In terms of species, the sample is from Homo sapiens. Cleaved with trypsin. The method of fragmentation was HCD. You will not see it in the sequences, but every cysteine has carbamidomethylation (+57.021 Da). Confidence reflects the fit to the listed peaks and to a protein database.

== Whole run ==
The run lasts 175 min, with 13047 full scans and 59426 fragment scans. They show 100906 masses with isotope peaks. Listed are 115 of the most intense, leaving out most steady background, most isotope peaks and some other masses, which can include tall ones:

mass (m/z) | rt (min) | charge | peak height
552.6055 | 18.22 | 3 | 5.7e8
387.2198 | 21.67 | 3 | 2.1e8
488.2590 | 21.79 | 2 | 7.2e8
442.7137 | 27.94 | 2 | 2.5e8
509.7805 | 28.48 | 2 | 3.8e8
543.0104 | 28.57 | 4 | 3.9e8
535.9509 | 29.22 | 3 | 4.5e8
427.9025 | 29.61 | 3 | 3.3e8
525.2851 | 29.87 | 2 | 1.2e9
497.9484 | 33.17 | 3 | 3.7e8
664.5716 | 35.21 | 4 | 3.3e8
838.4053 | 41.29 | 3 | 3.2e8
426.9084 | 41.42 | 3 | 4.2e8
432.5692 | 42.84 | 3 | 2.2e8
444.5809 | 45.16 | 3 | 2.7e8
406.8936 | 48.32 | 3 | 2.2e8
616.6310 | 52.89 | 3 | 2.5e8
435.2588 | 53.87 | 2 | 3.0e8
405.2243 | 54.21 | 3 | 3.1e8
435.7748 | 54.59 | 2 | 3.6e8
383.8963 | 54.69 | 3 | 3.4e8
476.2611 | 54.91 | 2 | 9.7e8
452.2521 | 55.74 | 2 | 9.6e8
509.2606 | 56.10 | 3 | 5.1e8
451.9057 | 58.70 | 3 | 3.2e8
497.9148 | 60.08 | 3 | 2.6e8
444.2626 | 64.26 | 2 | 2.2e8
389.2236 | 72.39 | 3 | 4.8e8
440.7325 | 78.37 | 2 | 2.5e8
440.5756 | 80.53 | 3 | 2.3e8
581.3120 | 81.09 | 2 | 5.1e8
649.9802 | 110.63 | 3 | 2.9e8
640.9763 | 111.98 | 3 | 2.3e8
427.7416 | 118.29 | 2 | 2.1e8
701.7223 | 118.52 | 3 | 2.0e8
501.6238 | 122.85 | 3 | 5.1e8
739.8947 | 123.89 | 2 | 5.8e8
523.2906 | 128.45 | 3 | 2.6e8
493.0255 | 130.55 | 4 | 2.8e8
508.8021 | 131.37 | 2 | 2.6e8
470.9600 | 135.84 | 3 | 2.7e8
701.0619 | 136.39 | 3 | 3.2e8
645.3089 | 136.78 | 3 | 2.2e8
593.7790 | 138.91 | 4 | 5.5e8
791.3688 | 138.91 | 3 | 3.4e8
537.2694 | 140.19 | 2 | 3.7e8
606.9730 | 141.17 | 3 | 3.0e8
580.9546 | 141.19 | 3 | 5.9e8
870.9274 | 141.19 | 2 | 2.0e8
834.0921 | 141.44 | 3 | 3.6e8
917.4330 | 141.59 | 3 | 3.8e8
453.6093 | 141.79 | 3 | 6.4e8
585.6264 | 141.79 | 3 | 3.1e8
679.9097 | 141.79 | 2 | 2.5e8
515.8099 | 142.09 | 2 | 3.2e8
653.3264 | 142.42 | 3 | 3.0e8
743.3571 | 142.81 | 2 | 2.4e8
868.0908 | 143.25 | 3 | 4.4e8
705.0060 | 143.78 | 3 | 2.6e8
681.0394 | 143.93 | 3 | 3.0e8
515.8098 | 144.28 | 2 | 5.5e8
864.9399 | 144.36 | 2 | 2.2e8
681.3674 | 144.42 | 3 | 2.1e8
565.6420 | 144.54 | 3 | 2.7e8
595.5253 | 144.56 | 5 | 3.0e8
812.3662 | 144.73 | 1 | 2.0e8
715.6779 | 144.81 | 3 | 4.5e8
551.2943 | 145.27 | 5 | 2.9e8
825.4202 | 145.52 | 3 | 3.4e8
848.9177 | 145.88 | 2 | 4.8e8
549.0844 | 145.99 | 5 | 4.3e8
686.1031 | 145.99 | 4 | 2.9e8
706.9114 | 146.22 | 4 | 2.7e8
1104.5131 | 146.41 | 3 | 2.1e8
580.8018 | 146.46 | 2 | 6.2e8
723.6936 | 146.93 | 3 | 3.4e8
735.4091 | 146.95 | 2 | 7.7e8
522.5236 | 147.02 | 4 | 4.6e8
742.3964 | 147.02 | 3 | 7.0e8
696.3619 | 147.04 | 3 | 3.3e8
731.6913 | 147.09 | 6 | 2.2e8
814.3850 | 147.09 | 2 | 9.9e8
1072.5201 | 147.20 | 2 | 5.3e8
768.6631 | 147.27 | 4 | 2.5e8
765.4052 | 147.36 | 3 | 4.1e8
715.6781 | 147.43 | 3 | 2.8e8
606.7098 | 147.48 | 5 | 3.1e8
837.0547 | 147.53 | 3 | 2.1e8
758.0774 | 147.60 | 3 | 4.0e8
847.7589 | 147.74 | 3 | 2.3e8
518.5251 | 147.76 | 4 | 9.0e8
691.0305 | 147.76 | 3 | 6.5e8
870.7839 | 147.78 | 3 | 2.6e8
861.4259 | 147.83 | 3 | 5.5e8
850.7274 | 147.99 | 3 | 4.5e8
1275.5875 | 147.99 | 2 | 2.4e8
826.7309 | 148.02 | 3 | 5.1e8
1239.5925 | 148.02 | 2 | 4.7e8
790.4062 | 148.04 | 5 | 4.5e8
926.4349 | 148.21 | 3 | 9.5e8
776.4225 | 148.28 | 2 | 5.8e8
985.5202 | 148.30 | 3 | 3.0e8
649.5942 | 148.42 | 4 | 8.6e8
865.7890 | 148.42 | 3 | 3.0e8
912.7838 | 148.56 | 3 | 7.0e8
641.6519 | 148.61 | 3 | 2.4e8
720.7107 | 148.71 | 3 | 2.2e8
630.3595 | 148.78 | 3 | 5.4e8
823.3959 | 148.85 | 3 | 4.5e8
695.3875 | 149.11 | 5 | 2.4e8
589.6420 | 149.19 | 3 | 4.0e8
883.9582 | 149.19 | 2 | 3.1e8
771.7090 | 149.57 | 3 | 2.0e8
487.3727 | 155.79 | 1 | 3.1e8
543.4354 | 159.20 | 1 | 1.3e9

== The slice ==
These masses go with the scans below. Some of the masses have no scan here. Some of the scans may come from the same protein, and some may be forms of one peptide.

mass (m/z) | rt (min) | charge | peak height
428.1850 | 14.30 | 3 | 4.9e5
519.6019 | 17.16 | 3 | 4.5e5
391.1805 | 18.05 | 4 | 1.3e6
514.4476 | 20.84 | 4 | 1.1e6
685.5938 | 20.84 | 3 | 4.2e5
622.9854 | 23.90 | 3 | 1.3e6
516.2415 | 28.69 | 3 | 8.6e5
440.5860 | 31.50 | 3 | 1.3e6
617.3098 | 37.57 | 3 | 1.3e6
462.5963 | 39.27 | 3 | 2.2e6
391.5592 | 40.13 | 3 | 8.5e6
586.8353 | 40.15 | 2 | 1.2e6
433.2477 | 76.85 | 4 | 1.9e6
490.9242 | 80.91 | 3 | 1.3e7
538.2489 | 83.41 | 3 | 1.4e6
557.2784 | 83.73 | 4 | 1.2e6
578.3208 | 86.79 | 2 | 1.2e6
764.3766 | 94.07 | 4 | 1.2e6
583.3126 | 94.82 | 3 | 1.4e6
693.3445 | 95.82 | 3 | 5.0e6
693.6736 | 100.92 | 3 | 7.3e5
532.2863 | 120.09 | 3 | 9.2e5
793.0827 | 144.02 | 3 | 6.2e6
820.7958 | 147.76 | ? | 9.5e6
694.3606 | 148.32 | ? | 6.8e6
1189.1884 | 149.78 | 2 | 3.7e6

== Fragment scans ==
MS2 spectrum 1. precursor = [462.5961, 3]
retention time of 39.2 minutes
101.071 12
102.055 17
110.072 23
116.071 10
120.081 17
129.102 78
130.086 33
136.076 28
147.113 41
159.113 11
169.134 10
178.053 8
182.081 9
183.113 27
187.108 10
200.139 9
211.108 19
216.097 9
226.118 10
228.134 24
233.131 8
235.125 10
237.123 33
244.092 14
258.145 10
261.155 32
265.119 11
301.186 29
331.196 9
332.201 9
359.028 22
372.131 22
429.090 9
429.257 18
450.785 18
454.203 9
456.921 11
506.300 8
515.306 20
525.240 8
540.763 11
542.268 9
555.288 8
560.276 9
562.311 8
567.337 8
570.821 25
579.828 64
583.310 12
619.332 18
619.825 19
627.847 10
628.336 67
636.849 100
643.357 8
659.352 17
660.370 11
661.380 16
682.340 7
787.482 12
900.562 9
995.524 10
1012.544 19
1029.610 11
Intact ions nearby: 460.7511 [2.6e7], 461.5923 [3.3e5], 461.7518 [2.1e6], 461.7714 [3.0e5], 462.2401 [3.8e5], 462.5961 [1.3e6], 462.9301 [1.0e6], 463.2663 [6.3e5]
Call: LNEEIERLKNK (secure)
Peaks accounted for:
147.11,y1
261.16,y2
787.48,y6
900.56,y7
450.79,y7²⁺
1029.61,y8
515.31,y8²⁺
579.83,y9²⁺
636.85,y10²⁺
228.13,b2
129.10,y1-H2O
130.09,y1-NH3
506.30,y8-H2O²⁺
570.82,y9-H2O²⁺
627.85,y10-H2O²⁺
628.34,y10-NH3²⁺
211.11,b2-NH3
200.14,a2
456.92,p-NH3³⁺
216.10,internal NE-CO
244.09,internal NE
102.06,imm E

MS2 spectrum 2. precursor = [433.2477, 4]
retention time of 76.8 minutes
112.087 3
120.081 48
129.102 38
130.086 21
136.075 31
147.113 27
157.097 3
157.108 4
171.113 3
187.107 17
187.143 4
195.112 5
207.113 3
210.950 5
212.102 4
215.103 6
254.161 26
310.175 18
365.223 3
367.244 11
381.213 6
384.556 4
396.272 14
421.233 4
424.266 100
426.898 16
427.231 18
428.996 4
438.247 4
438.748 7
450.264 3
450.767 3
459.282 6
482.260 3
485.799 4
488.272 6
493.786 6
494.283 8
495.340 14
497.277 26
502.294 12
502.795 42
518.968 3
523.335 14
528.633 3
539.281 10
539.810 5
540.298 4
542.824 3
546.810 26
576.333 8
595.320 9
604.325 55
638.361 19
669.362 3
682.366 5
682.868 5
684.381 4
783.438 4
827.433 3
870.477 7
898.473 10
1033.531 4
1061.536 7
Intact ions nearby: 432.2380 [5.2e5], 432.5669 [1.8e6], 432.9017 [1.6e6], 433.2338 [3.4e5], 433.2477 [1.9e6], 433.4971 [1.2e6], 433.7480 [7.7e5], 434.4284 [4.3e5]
Call: RPLGVDVQRGIGTAYK (secure)
Peaks accounted for:
147.11,y1
310.18,y2
381.21,y3
482.26,y4
539.28,y5
497.28,y9²⁺
546.81,y10²⁺
604.33,y11²⁺
682.37,y13²⁺
254.16,b2
367.24,b3
424.27,b4
523.34,b5
638.36,b6
539.81,b10²⁺
129.10,y1-H2O
130.09,y1-NH3
488.27,y9-H2O²⁺
595.32,y11-H2O²⁺
502.29,b9-H2O²⁺
396.27,a4
495.34,a5
157.10,internal GV
171.11,internal LG
187.11,internal VD-CO
215.10,internal VD
112.09,imm R-NH3
136.08,imm Y
682.87,y13²⁺ 13C

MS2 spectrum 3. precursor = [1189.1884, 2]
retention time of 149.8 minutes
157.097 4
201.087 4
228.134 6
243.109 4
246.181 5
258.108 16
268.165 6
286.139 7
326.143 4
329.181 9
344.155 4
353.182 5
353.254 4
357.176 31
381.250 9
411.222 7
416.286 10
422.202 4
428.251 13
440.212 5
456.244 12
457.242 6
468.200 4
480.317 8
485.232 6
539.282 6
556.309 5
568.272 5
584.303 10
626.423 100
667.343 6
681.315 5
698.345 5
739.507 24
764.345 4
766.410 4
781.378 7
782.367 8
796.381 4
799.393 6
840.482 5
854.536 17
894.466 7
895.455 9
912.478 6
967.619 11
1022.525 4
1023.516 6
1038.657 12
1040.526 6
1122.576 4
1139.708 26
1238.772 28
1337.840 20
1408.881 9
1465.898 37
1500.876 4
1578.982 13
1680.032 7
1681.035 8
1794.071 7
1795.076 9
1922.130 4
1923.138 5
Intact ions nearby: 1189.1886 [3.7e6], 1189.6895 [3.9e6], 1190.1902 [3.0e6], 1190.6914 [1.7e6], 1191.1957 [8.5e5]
Call: VGEAVQNTLGAVVTAIDIPLGLVK (secure)
Peaks accounted for:
246.18,y2
416.29,y4
626.42,y6
739.51,y7
854.54,y8
967.62,y9
1038.66,y10
1139.71,y11
1238.77,y12
1337.84,y13
1408.88,y14
1465.90,y15
1578.98,y16
1680.03,y17
1794.07,y18
1922.13,y19
157.10,b2
286.14,b3
357.18,b4
456.24,b5
584.30,b6
698.35,b7
799.39,b8
912.48,b9
681.32,b7-NH3
781.38,b8-H2O
782.37,b8-NH3
894.47,b9-H2O
895.46,b9-NH3
1022.53,b11-H2O
1023.52,b11-NH3
1122.58,b12-NH3
329.18,a4
428.25,a5
556.31,a6
201.09,internal EA
228.13,internal VQ
243.11,internal QN
258.11,internal GEA
268.17,internal PLG
326.14,internal QNT-H2O
344.16,internal QNT
381.25,internal IPLG
457.24,internal QNTL
480.32,internal PLGLV
1681.04,y17 13C
1795.08,y18 13C
1923.14,y19 13C

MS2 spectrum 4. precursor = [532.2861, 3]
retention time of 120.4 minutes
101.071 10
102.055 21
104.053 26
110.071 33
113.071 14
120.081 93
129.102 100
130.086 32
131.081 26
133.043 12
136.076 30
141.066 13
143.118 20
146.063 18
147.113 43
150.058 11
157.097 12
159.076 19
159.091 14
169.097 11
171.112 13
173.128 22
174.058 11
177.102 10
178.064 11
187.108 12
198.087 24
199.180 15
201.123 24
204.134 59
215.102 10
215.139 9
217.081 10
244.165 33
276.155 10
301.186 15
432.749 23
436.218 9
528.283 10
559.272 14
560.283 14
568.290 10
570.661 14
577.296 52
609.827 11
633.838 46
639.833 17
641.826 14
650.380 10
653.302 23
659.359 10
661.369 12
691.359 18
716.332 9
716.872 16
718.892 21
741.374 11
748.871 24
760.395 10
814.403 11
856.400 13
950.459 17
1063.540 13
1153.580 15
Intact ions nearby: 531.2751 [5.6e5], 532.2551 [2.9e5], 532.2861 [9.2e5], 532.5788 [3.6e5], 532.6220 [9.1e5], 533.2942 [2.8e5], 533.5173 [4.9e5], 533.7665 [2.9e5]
Call: GTGLLSSDYRIIN(+0.98)GK (probable)
Peaks accounted for:
147.11,y1
204.13,y2
432.75,y7²⁺
1153.58,y10
577.30,y10²⁺
633.84,y11²⁺
718.89,y13²⁺
159.08,b2
129.10,y1-H2O
130.09,y1-NH3
187.11,y2-NH3
568.29,y10-H2O²⁺
141.07,b2-H2O
198.09,b3-H2O
131.08,a2
136.08,imm Y

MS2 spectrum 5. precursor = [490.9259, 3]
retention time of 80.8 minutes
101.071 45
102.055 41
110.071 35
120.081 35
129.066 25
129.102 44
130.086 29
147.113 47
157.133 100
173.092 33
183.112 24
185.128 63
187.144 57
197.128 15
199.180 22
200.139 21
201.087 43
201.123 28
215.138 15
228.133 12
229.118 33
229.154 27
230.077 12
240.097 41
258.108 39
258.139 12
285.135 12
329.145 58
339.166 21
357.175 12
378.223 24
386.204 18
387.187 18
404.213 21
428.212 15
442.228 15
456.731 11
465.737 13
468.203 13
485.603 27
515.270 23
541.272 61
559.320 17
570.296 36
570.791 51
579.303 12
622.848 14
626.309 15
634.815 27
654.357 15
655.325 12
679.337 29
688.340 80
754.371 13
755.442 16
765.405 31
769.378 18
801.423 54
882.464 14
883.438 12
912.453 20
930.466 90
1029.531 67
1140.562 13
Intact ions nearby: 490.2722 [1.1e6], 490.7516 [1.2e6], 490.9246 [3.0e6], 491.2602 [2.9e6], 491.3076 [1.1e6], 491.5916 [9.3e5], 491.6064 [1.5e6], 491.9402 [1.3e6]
Call: IAEQVEIFHQEK (secure)
Peaks accounted for:
147.11,y1
404.21,y3
541.27,y4
688.34,y5
801.42,y6
930.47,y7
465.74,y7²⁺
1029.53,y8
515.27,y8²⁺
579.30,y9²⁺
679.34,y11²⁺
185.13,b2
442.23,b4
129.10,y1-H2O
130.09,y1-NH3
386.20,y3-H2O
387.19,y3-NH3
912.45,y7-H2O
456.73,y7-H2O²⁺
1140.56,y9-NH3
570.30,y9-H2O²⁺
570.79,y9-NH3²⁺
634.82,y10-H2O²⁺
157.13,a2
173.09,internal AE-CO
200.14,internal QV-CO
201.09,internal AE
201.12,internal VE-CO
228.13,internal QV
229.12,internal VE
240.10,internal EQ-H2O
258.11,internal EQ
285.14,internal FH
329.15,internal AEQ
339.17,internal EQV-H2O
357.18,internal EQV
428.21,internal AEQV
101.07,imm Q
102.06,imm E
110.07,imm H
120.08,imm F

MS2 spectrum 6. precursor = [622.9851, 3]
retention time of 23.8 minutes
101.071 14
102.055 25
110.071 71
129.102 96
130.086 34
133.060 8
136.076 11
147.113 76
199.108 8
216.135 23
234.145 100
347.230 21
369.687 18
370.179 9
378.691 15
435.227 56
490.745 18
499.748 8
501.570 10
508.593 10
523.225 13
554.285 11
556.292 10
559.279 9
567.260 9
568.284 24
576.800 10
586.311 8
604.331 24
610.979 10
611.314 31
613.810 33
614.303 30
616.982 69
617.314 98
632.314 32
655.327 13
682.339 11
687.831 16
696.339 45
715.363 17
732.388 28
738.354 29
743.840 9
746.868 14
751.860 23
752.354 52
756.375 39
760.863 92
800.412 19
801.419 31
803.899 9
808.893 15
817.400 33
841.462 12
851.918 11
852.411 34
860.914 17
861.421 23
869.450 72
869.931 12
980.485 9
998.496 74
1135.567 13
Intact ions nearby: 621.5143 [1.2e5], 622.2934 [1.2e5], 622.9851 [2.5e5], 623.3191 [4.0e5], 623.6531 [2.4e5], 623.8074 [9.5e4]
Call: QGGRGAGATLEHQQEISK (secure)
Peaks accounted for:
147.11,y1
234.15,y2
347.23,y3
604.33,y5
732.39,y6
556.29,y9²⁺
869.93,y17²⁺
655.33,b8
756.38,b9
378.69,b9²⁺
869.45,b10
435.23,b10²⁺
998.50,b11
499.75,b11²⁺
1135.57,b12
568.28,b12²⁺
632.31,b13²⁺
696.34,b14²⁺
760.86,b15²⁺
817.40,b16²⁺
860.91,b17²⁺
129.10,y1-H2O
130.09,y1-NH3
216.14,y2-H2O
586.31,y5-H2O
715.36,y6-NH3
852.41,y7-NH3
861.42,y17-NH3²⁺
567.26,b7-NH3
738.35,b9-H2O
369.69,b9-H2O²⁺
370.18,b9-NH3²⁺
980.49,b11-H2O
490.75,b11-H2O²⁺
559.28,b12-H2O²⁺
687.83,b14-NH3²⁺
751.86,b15-H2O²⁺
752.35,b15-NH3²⁺
808.89,b16-NH3²⁺
851.92,b17-H2O²⁺
101.07,a1
841.46,a10
616.98,p-H2O³⁺
617.31,p-NH3³⁺
523.23,internal EHQQ
102.06,imm E
110.07,imm H

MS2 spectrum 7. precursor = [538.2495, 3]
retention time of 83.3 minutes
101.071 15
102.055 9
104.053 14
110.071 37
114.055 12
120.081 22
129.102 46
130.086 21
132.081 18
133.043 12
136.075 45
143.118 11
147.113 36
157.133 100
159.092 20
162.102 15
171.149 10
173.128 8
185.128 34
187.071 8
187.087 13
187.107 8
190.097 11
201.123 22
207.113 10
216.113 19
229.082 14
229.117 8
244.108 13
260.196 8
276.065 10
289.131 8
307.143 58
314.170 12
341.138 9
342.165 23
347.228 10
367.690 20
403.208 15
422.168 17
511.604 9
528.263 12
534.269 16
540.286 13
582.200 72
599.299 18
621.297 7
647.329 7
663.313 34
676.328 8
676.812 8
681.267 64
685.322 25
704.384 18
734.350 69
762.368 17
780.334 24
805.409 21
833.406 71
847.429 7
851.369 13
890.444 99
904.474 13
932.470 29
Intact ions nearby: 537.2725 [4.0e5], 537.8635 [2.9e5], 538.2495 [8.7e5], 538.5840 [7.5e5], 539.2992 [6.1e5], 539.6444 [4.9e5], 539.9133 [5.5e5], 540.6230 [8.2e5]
Call: GWQRAYAVVCDCK (secure)
Peaks accounted for:
147.11,y1
307.14,y2
422.17,y3
582.20,y4
681.27,y5
341.14,y5²⁺
780.33,y6
851.37,y7
621.30,y10²⁺
685.32,y11²⁺
244.11,b2
528.26,b4
599.30,b5
762.37,b6
833.41,b7
932.47,b8
129.10,y1-H2O
130.09,y1-NH3
289.13,y2-H2O
676.81,y11-NH3²⁺
216.11,a2
805.41,a7
904.47,a8
276.07,internal CD
101.07,imm Q
133.04,imm C(cam)
136.08,imm Y
159.09,imm W

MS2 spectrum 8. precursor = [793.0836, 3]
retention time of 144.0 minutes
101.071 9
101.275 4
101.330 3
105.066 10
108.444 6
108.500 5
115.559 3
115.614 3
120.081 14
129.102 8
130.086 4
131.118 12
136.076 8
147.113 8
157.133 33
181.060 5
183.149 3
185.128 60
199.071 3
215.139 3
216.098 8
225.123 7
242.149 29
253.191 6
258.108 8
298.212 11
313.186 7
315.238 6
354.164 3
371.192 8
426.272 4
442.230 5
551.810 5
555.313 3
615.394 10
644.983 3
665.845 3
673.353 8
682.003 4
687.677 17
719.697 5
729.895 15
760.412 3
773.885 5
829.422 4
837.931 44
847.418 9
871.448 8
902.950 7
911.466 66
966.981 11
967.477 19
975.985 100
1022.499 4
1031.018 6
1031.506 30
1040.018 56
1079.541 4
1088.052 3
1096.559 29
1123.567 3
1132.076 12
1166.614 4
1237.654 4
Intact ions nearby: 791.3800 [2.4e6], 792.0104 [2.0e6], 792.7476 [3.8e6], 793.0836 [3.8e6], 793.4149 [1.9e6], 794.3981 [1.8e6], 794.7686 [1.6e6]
Call: LALQEFSELNERMAELRAQK selected as M+1 (secure)
Peaks accounted for:
147.11,y1
615.39,y5
551.81,y9²⁺
673.35,y11²⁺
729.90,y12²⁺
837.93,y14²⁺
911.47,y15²⁺
975.99,y16²⁺
1040.02,y17²⁺
1096.56,y18²⁺
1132.08,y19²⁺
185.13,b2
298.21,b3
426.27,b4
555.31,b5
129.10,y1-H2O
130.09,y1-NH3
829.42,y14-NH3²⁺
902.95,y15-NH3²⁺
966.98,y16-H2O²⁺
967.48,y16-NH3²⁺
1031.02,y17-H2O²⁺
1031.51,y17-NH3²⁺
1088.05,y18-NH3²⁺
1123.57,y19-NH3²⁺
157.13,a2
242.15,internal LQ
258.11,internal QE
313.19,internal ALQ
371.19,internal LQE
442.23,internal ALQE
101.07,imm Q
120.08,imm F

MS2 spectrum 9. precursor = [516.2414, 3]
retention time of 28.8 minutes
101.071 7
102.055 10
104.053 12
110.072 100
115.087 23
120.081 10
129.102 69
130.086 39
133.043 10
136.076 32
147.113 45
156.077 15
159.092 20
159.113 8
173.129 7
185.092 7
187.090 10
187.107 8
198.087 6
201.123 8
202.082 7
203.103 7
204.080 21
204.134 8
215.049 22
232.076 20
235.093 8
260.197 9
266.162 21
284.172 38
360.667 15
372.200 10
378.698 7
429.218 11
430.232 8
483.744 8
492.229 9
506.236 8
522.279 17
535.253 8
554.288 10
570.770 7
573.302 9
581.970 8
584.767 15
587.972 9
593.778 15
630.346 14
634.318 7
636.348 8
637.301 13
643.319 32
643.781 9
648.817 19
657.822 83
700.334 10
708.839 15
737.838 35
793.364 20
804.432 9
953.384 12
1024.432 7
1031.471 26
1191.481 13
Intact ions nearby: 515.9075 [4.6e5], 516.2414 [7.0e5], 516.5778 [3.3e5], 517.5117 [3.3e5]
Call: ACGYRGMLDTHHK selected as M+1 (secure)
Peaks accounted for:
147.11,y1
284.17,y2
522.28,y4
637.30,y5
657.82,y11²⁺
737.84,y12²⁺
492.23,y12³⁺
232.08,b2
1024.43,b9
129.10,y1-H2O
130.09,y1-NH3
266.16,y2-H2O
648.82,y11-H2O²⁺
204.08,a2
104.05,imm M
110.07,imm H
133.04,imm C(cam)
136.08,imm Y

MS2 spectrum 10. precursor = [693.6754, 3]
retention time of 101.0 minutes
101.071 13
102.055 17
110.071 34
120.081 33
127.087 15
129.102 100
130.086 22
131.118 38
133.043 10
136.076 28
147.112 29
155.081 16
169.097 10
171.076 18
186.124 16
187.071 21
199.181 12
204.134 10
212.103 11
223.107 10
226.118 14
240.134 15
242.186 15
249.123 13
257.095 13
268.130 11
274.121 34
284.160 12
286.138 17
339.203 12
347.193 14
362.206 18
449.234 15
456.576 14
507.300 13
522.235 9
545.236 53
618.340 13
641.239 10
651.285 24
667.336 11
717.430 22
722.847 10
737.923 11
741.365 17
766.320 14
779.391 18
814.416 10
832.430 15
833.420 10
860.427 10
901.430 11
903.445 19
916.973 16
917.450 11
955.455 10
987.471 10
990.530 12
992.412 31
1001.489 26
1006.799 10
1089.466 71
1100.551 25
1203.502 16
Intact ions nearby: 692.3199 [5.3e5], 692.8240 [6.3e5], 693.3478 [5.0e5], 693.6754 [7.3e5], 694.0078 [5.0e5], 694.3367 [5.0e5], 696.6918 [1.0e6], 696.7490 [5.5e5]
Call: LCTFILKNPPEN(+0.98)SDSGTGK (secure)
Peaks accounted for:
147.11,y1
204.13,y2
362.21,y4
449.23,y5
651.29,y7
766.32,y8
992.41,y10
1089.47,y11
545.24,y11²⁺
1203.50,y12
722.85,y14²⁺
779.39,y15²⁺
903.45,y17²⁺
274.12,b2
522.24,b4
129.10,y1-H2O
130.09,y1-NH3
186.12,y2-H2O
641.24,internal PPEN(+0.98)SD
102.06,imm E
120.08,imm F
133.04,imm C(cam)

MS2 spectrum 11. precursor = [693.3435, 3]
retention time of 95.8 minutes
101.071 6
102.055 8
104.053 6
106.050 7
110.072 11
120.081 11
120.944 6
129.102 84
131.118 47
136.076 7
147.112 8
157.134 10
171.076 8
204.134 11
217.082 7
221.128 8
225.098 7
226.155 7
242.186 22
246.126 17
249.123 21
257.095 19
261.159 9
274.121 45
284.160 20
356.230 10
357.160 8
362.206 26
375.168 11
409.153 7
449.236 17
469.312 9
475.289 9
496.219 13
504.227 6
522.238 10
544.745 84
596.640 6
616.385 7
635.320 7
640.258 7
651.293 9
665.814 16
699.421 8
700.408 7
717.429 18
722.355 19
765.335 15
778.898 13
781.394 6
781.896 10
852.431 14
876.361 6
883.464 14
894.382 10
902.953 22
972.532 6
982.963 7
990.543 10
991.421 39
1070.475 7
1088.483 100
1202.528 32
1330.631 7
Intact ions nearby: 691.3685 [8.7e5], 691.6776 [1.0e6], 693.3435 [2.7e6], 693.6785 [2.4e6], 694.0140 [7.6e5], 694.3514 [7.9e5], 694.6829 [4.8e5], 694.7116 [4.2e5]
Compared with scan 10, this peptide measures about 1.00 Da lighter. Recurring here: that scan's b2, b4, y1, y2, y4, y5 and y7. Moved by the same mass, divided by the ion's charge: scan 10's y8 to 765.34, y10 to 991.42, y11 to 1088.48, y11²⁺ to 544.75, y12 to 1202.53.
Call: LCTFILKNPPENSDSGTGK (secure)
Peaks accounted for:
147.11,y1
204.13,y2
362.21,y4
449.24,y5
651.29,y7
765.34,y8
894.38,y9
991.42,y10
496.22,y10²⁺
1088.48,y11
544.75,y11²⁺
1202.53,y12
1330.63,y13
665.81,y13²⁺
722.36,y14²⁺
778.90,y15²⁺
852.43,y16²⁺
902.95,y17²⁺
982.96,y18²⁺
274.12,b2
375.17,b3
522.24,b4
635.32,b5
990.54,b8
129.10,y1-H2O
876.36,y9-H2O
1070.48,y11-H2O
357.16,b3-H2O
504.23,b4-H2O
972.53,b8-H2O
246.13,a2
221.13,internal TF-CO
242.19,internal LK
249.12,internal TF
261.16,internal FI
356.23,internal LKN
409.15,internal CTF
469.31,internal ILKN
475.29,internal TFIL
640.26,internal PPENSD
102.06,imm E
120.08,imm F

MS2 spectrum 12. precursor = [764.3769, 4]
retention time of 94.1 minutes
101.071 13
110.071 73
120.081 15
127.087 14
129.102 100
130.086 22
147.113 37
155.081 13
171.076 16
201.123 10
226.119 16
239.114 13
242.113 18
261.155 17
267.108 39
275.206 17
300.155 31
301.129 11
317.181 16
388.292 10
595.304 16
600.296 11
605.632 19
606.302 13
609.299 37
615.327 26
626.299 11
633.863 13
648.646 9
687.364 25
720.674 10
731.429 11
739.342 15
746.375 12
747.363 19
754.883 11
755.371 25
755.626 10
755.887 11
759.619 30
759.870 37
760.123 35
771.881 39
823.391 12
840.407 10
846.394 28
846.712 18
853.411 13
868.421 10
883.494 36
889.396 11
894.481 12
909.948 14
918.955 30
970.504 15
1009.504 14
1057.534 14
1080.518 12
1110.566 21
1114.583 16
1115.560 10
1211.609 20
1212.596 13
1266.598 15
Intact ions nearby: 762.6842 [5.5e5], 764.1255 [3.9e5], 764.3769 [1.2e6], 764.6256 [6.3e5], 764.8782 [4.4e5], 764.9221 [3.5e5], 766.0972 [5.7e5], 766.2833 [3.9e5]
Call: no reliable match

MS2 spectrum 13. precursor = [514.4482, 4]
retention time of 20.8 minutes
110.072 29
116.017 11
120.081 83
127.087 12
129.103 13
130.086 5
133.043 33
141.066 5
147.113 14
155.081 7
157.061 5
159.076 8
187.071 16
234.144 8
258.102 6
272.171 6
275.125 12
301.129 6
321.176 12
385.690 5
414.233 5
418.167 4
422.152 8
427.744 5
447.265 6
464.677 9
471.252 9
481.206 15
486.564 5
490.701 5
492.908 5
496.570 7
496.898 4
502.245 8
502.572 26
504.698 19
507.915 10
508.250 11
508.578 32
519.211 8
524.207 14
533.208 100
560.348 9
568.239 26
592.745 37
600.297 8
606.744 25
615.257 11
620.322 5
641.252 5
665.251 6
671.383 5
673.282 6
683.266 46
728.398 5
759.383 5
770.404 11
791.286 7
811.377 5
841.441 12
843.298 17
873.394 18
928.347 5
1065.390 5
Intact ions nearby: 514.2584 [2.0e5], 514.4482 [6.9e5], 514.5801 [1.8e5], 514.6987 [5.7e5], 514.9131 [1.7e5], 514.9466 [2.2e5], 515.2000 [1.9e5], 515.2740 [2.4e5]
Call: HHCRACGEGFCDSCSSK (secure)
Peaks accounted for:
147.11,y1
234.14,y2
321.18,y3
481.21,y4
568.24,y5
683.27,y6
843.30,y7
422.15,y7²⁺
275.13,b2
504.70,b8²⁺
533.21,b9²⁺
606.74,b10²⁺
129.10,y1-H2O
130.09,y1-NH3
665.25,y6-H2O
159.08,internal GE-CO
187.07,internal GE
110.07,imm H
120.08,imm F
133.04,imm C(cam)

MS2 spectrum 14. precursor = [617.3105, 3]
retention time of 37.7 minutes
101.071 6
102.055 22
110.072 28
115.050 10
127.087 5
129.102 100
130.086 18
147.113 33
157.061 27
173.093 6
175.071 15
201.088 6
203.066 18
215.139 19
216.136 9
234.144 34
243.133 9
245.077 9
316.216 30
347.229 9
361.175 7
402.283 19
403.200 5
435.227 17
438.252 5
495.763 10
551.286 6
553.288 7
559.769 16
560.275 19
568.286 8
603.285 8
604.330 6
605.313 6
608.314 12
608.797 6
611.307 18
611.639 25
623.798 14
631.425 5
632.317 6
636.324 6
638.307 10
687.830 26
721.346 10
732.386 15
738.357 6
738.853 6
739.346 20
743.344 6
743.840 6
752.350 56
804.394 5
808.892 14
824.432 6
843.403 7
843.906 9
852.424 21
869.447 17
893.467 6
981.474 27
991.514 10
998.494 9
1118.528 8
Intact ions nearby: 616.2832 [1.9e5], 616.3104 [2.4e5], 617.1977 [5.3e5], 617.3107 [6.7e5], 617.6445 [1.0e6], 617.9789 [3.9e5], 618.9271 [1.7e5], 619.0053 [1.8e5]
Against scan 6, the neutral mass is about 17.02 Da lighter. Recurring here: scan 6's y1, y2, y3, y5 and y6. Shifted by that mass, divided by the ion's charge: that scan's b9 to 739.35, b10 to 852.42, b11 to 981.47, b12 to 1118.53, b12²⁺ to 559.77.
Call: (-17.03)-QGGRGAGATLEHQQEISK (secure)
Peaks accounted for:
147.11,y1
234.14,y2
347.23,y3
604.33,y5
732.39,y6
869.45,y7
435.23,y7²⁺
998.49,y8
739.35,b9
852.42,b10
981.47,b11
1118.53,b12
559.77,b12²⁺
623.80,b13²⁺
687.83,b14²⁺
752.35,b15²⁺
808.89,b16²⁺
129.10,y1-H2O
130.09,y1-NH3
216.14,y2-H2O
361.18,b9-H2O²⁺
743.34,b15-H2O²⁺
743.84,b15-NH3²⁺
843.40,b17-H2O²⁺
824.43,a10
611.31,p-H2O³⁺
611.64,p-NH3³⁺
115.05,internal GG
173.09,internal AT
215.14,internal TL
243.13,internal LE
101.07,imm Q
102.06,imm E
110.07,imm H
560.28,b12²⁺ 13C
843.91,b17-H2O²⁺ 13C

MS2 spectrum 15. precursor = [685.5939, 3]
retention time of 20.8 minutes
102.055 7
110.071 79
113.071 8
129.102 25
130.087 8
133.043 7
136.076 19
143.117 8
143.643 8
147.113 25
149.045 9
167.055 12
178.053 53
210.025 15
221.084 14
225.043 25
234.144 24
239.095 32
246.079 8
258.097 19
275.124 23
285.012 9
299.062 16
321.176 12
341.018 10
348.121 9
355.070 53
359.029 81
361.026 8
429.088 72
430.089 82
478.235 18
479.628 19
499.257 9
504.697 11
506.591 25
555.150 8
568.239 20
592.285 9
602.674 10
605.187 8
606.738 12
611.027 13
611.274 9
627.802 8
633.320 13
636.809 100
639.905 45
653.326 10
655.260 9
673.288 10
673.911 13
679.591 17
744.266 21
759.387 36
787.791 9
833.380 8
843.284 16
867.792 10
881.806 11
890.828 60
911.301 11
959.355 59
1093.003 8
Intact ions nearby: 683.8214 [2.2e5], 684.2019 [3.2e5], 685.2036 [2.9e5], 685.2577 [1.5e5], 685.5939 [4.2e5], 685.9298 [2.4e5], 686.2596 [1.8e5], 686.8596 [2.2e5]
The same neutral mass as scan 13, in a different charge state and at about the same time. Shared peaks include scan 13's b2, b8²⁺, b10²⁺, y1, y2, y3, y5 and y7.
Call: HHCRACGEGFCDSCSSK (secure)
Peaks accounted for:
147.11,y1
234.14,y2
321.18,y3
568.24,y5
843.28,y7
890.83,y15²⁺
959.36,y16²⁺
639.91,y16³⁺
275.12,b2
504.70,b8²⁺
606.74,b10²⁺
744.27,b12²⁺
787.79,b13²⁺
867.79,b14²⁺
911.30,b15²⁺
129.10,y1-H2O
130.09,y1-NH3
679.59,p-H2O³⁺
102.06,imm E
110.07,imm H
133.04,imm C(cam)

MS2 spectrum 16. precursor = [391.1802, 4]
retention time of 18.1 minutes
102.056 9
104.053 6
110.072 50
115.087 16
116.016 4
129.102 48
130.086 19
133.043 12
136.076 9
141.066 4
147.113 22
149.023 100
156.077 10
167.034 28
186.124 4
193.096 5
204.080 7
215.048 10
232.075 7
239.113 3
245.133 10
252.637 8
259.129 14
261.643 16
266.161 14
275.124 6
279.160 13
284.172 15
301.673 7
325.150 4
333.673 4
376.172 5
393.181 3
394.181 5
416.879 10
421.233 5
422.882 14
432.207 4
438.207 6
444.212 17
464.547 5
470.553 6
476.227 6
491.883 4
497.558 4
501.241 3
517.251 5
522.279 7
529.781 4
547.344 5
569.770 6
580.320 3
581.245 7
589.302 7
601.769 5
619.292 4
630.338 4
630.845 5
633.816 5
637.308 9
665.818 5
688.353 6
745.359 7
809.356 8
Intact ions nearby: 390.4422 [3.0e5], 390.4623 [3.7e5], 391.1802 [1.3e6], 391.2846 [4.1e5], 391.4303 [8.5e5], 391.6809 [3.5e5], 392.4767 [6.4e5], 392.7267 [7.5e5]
Call: ACGYRGM(+15.99)LDTHHK (secure)
Peaks accounted for:
147.11,y1
284.17,y2
421.23,y3
522.28,y4
261.64,y4²⁺
637.31,y5
665.82,y11²⁺
444.21,y11³⁺
497.56,y12³⁺
232.08,b2
129.10,y1-H2O
130.09,y1-NH3
266.16,y2-H2O
252.64,y4-H2O²⁺
619.29,y5-H2O
633.82,y11-CH4SO²⁺
204.08,a2
376.17,internal THH
104.05,imm M
110.07,imm H
133.04,imm C(cam)
136.08,imm Y

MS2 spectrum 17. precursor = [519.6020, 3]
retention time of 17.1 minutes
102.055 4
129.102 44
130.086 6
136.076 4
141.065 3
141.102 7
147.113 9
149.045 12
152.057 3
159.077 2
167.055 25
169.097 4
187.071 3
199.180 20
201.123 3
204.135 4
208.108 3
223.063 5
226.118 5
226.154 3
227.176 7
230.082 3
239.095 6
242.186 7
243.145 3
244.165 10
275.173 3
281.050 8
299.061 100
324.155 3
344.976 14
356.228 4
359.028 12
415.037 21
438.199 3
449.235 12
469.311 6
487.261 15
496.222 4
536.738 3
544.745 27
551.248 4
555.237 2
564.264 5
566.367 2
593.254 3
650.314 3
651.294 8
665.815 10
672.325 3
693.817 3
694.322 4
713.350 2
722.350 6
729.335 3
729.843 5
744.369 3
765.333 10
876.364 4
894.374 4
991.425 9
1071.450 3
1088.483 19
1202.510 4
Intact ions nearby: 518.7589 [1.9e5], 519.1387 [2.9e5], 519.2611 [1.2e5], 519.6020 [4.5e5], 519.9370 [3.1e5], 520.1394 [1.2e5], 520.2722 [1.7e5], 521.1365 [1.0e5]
Relative to scan 11, this peptide measures about 521.22 Da lighter. Shared peaks include scan 11's y9, y10, y10²⁺, y11, y11²⁺, y12, y13²⁺ and y14²⁺. Moved by the same mass: that scan's b8 to 469.31 (b4 here).
Call: ILKNPPENSDSGTGK (secure)
Peaks accounted for:
147.11,y1
204.14,y2
449.24,y5
564.26,y6
651.29,y7
765.33,y8
894.37,y9
991.43,y10
496.22,y10²⁺
1088.48,y11
544.75,y11²⁺
1202.51,y12
665.82,y13²⁺
722.35,y14²⁺
227.18,b2
469.31,b4
566.37,b5
129.10,y1-H2O
130.09,y1-NH3
876.36,y9-H2O
1071.45,y11-NH3
593.25,y12-NH3²⁺
713.35,y14-H2O²⁺
226.15,b4-H2O²⁺
275.17,b5-NH3²⁺
199.18,a2
324.16,internal PPE
356.23,internal LKN
438.20,internal NPPE
102.06,imm E

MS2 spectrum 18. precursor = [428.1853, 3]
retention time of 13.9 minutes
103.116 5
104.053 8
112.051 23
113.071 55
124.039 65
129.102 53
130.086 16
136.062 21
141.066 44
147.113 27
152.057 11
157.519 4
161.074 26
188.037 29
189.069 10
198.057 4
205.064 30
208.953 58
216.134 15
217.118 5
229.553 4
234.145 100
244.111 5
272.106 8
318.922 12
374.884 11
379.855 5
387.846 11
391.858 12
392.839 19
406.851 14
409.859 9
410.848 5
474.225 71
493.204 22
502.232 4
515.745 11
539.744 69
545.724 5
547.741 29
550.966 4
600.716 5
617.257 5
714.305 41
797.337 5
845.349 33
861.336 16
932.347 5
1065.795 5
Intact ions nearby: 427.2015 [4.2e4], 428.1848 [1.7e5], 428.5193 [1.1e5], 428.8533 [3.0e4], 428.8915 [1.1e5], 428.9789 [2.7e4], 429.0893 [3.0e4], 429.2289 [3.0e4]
Call: none found

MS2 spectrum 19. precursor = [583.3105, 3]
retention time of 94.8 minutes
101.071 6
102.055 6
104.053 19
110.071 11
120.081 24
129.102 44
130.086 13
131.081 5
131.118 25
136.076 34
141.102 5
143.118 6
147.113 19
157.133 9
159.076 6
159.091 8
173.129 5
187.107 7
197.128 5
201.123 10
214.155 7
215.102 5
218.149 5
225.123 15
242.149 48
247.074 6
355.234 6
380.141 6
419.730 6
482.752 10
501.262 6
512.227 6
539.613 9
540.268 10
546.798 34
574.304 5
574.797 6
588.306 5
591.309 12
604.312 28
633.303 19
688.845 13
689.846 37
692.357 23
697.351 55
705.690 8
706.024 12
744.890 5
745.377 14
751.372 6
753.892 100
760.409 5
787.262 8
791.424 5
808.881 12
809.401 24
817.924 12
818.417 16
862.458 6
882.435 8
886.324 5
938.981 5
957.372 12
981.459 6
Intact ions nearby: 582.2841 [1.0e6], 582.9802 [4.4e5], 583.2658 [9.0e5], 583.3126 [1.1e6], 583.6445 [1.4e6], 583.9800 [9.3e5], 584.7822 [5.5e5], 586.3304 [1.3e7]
Call: IQLWDTAGQERFRK (probable)
Peaks accounted for:
147.11,y1
546.80,y9²⁺
604.31,y10²⁺
697.35,y11²⁺
753.89,y12²⁺
817.92,y13²⁺
242.15,b2
355.23,b3
129.10,y1-H2O
130.09,y1-NH3
744.89,y12-H2O²⁺
745.38,y12-NH3²⁺
809.40,y13-NH3²⁺
225.12,b2-NH3
214.16,a2
101.07,imm Q
102.06,imm E
120.08,imm F
159.09,imm W

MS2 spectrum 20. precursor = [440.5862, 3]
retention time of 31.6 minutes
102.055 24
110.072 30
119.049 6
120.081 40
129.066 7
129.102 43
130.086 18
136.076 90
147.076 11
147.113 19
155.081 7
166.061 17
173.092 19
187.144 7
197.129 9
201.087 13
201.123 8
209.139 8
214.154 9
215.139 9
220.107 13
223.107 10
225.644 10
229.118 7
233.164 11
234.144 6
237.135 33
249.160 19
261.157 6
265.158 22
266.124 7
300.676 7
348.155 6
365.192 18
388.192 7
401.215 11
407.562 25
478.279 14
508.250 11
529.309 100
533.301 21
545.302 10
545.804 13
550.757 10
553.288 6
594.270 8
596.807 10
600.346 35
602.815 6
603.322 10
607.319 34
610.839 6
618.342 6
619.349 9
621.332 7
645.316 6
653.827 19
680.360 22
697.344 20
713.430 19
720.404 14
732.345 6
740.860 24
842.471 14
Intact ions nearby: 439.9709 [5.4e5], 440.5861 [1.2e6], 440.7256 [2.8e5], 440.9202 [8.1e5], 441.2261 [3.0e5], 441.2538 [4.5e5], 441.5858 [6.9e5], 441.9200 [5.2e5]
Call: VHQIELAPREK (secure)
Peaks accounted for:
147.11,y1
529.31,y4
265.16,y4²⁺
600.35,y5
300.68,y5²⁺
713.43,y6
842.47,y7
610.84,y10²⁺
407.56,y10³⁺
237.14,b2
365.19,b3
478.28,b4
607.32,b5
720.40,b6
129.10,y1-H2O
130.09,y1-NH3
533.30,y9-H2O²⁺
209.14,a2
508.25,internal HQIE
102.06,imm E
110.07,imm H

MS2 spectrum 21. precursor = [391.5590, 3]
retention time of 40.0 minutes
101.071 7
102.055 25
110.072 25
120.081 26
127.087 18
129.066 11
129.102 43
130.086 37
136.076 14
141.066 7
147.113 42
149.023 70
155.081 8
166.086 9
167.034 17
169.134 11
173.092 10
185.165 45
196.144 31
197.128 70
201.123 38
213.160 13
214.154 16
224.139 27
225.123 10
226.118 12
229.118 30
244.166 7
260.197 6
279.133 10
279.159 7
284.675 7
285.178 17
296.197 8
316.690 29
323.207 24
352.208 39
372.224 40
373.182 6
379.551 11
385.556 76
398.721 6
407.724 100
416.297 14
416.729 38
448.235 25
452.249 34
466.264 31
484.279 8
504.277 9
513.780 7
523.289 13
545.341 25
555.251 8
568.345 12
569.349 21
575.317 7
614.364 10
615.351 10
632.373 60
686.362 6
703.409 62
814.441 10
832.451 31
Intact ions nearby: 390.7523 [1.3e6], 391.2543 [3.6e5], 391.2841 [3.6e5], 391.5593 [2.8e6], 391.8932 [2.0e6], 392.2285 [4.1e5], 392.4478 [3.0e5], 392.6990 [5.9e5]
Call: QLVEASERLK (secure)
Peaks accounted for:
147.11,y1
260.20,y2
416.30,y3
545.34,y4
632.37,y5
316.69,y5²⁺
703.41,y6
352.21,y6²⁺
832.45,y7
416.73,y7²⁺
466.26,y8²⁺
513.78,b9²⁺
129.10,y1-H2O
130.09,y1-NH3
614.36,y5-H2O
615.35,y5-NH3
814.44,y7-H2O
407.72,y7-H2O²⁺
224.14,b2-H2O
225.12,b2-NH3
323.21,b3-H2O
452.25,b4-H2O
523.29,b5-H2O
448.24,b8-H2O²⁺
101.07,a1
214.15,a2
385.56,p-H2O³⁺
185.17,internal LV-CO
201.12,internal VE-CO
213.16,internal LV
229.12,internal VE
373.18,internal SER
102.06,imm E

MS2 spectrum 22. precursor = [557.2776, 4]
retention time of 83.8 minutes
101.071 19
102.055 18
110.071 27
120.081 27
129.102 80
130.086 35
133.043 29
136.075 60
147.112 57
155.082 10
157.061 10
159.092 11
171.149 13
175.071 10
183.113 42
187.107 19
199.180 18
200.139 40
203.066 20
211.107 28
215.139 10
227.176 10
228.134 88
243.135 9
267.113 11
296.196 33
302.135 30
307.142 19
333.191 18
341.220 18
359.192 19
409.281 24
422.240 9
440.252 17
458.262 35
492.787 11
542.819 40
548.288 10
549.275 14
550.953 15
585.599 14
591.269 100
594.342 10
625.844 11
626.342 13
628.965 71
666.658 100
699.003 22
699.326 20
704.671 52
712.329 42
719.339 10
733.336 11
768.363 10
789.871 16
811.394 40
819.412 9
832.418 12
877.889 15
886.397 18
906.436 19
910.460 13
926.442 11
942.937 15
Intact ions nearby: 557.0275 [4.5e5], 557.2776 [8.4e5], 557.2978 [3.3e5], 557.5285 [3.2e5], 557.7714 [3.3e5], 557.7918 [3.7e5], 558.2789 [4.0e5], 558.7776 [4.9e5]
Call: LNLLGRCNYSQSERNLCK selected as M+1 (secure)
Peaks accounted for:
147.11,y1
307.14,y2
819.41,y6
906.44,y7
886.40,y14²⁺
591.27,y14³⁺
942.94,y15²⁺
628.97,y15³⁺
666.66,y16³⁺
704.67,y17³⁺
228.13,b2
341.22,b3
768.36,b13²⁺
129.10,y1-H2O
130.09,y1-NH3
877.89,y14-NH3²⁺
211.11,b2-NH3
200.14,a2
199.18,internal LL-CO
227.18,internal LL
101.07,imm Q
102.06,imm E
133.04,imm C(cam)
136.08,imm Y

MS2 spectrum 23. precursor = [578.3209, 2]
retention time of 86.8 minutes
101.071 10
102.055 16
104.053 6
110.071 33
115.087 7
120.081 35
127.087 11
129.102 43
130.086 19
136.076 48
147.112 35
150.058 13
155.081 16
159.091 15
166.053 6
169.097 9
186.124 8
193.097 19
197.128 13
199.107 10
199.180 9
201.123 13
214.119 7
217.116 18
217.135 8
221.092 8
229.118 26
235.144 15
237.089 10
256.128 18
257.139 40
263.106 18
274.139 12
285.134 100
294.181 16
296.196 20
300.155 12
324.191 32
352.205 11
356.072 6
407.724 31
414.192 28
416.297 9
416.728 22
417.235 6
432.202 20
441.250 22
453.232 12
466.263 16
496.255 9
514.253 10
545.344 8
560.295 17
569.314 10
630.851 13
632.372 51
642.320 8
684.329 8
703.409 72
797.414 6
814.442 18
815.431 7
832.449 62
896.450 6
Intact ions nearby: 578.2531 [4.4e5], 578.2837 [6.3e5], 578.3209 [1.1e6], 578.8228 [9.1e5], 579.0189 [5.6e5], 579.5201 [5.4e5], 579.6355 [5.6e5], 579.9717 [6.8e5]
Compared with scan 21, this peptide measures about 17.03 Da lighter. The peaks in common include scan 21's y3, y4, y5, y6, y6²⁺, y7, y7²⁺ and y8²⁺.
Call: (-17.03)-QLVEASERLK (secure)
Peaks accounted for:
147.11,y1
416.30,y3
545.34,y4
632.37,y5
703.41,y6
352.21,y6²⁺
832.45,y7
416.73,y7²⁺
466.26,y8²⁺
324.19,b3
453.23,b4
896.45,b8
129.10,y1-H2O
130.09,y1-NH3
814.44,y7-H2O
815.43,y7-NH3
407.72,y7-H2O²⁺
197.13,a2
296.20,a3
569.31,p-H2O²⁺
300.16,internal VEA
101.07,imm Q
102.06,imm E

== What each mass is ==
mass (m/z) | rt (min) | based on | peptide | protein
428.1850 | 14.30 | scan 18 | unknown | -
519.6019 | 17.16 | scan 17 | ILKNPPENSDSGTGK | EIF5
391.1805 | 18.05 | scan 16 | ACGYRGM(+15.99)LDTHHK | EIF5
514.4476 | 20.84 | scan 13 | HHCRACGEGFCDSCSSK | ZFYVE1
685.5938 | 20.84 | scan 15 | HHCRACGEGFCDSCSSK | ZFYVE1
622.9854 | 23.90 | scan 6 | QGGRGAGATLEHQQEISK | CDC42BPB
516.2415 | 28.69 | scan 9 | ACGYRGMLDTHHK selected as M+1 | EIF5
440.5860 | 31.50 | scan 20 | VHQIELAPREK | CDC42BPB
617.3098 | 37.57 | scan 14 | (-17.03)-QGGRGAGATLEHQQEISK | CDC42BPB
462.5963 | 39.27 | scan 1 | LNEEIERLKNK | CDC42BPB
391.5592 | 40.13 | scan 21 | QLVEASERLK | CDC42BPB
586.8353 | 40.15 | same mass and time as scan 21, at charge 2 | QLVEASERLK | CDC42BPB
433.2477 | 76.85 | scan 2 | RPLGVDVQRGIGTAYK | CDC42BPB
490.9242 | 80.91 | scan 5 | IAEQVEIFHQEK | CTNNA2
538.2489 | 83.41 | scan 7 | GWQRAYAVVCDCK | CDC42BPB
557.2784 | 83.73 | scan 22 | LNLLGRCNYSQSERNLCK selected as M+1 | ZC3HAV1
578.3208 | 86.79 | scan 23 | (-17.03)-QLVEASERLK | CDC42BPB
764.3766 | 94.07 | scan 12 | unknown | -
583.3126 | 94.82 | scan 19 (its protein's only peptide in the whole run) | IQLWDTAGQERFRK | RAB33B (rests on one peptide)
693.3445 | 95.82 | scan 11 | LCTFILKNPPENSDSGTGK | EIF5
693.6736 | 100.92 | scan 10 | LCTFILKNPPEN(+0.98)SDSGTGK | EIF5
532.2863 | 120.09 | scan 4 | GTGLLSSDYRIIN(+0.98)GK | ZC3HAV1
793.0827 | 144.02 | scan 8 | LALQEFSELNERMAELRAQK selected as M+1 | CDC42BPB
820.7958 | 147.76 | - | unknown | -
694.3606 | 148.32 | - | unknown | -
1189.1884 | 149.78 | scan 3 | VGEAVQNTLGAVVTAIDIPLGLVK | ZFYVE1

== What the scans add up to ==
- Scans 1, 2, 6, 7, 8, 14, 20, 21 and 23: 7 peptides of Serine/threonine-protein kinase MRCK beta (CDC42BPB, Q9Y5S2). These scans cover residues 490-500, 548-557, 572-591, 668-685, 1084-1099, 1113-1125 and 1281-1291 of its 1711 residues.
- Scans 3, 13 and 15: 2 peptides of Zinc finger FYVE domain-containing protein 1 (ZFYVE1, Q9HBF4). These scans cover residues 618-634 and 681-704 of its 777 residues.
- Scans 4 and 22: 2 peptides of Zinc finger CCCH-type antiviral protein 1 (ZC3HAV1, Q7Z2W4). These scans cover residues 90-107 and 402-416 of its 902 residues.
- Scans 9, 10, 11, 16 and 17: 3 peptides of Eukaryotic translation initiation factor 5 (EIF5, P55010). These scans cover residues 124-155 of its 431 residues.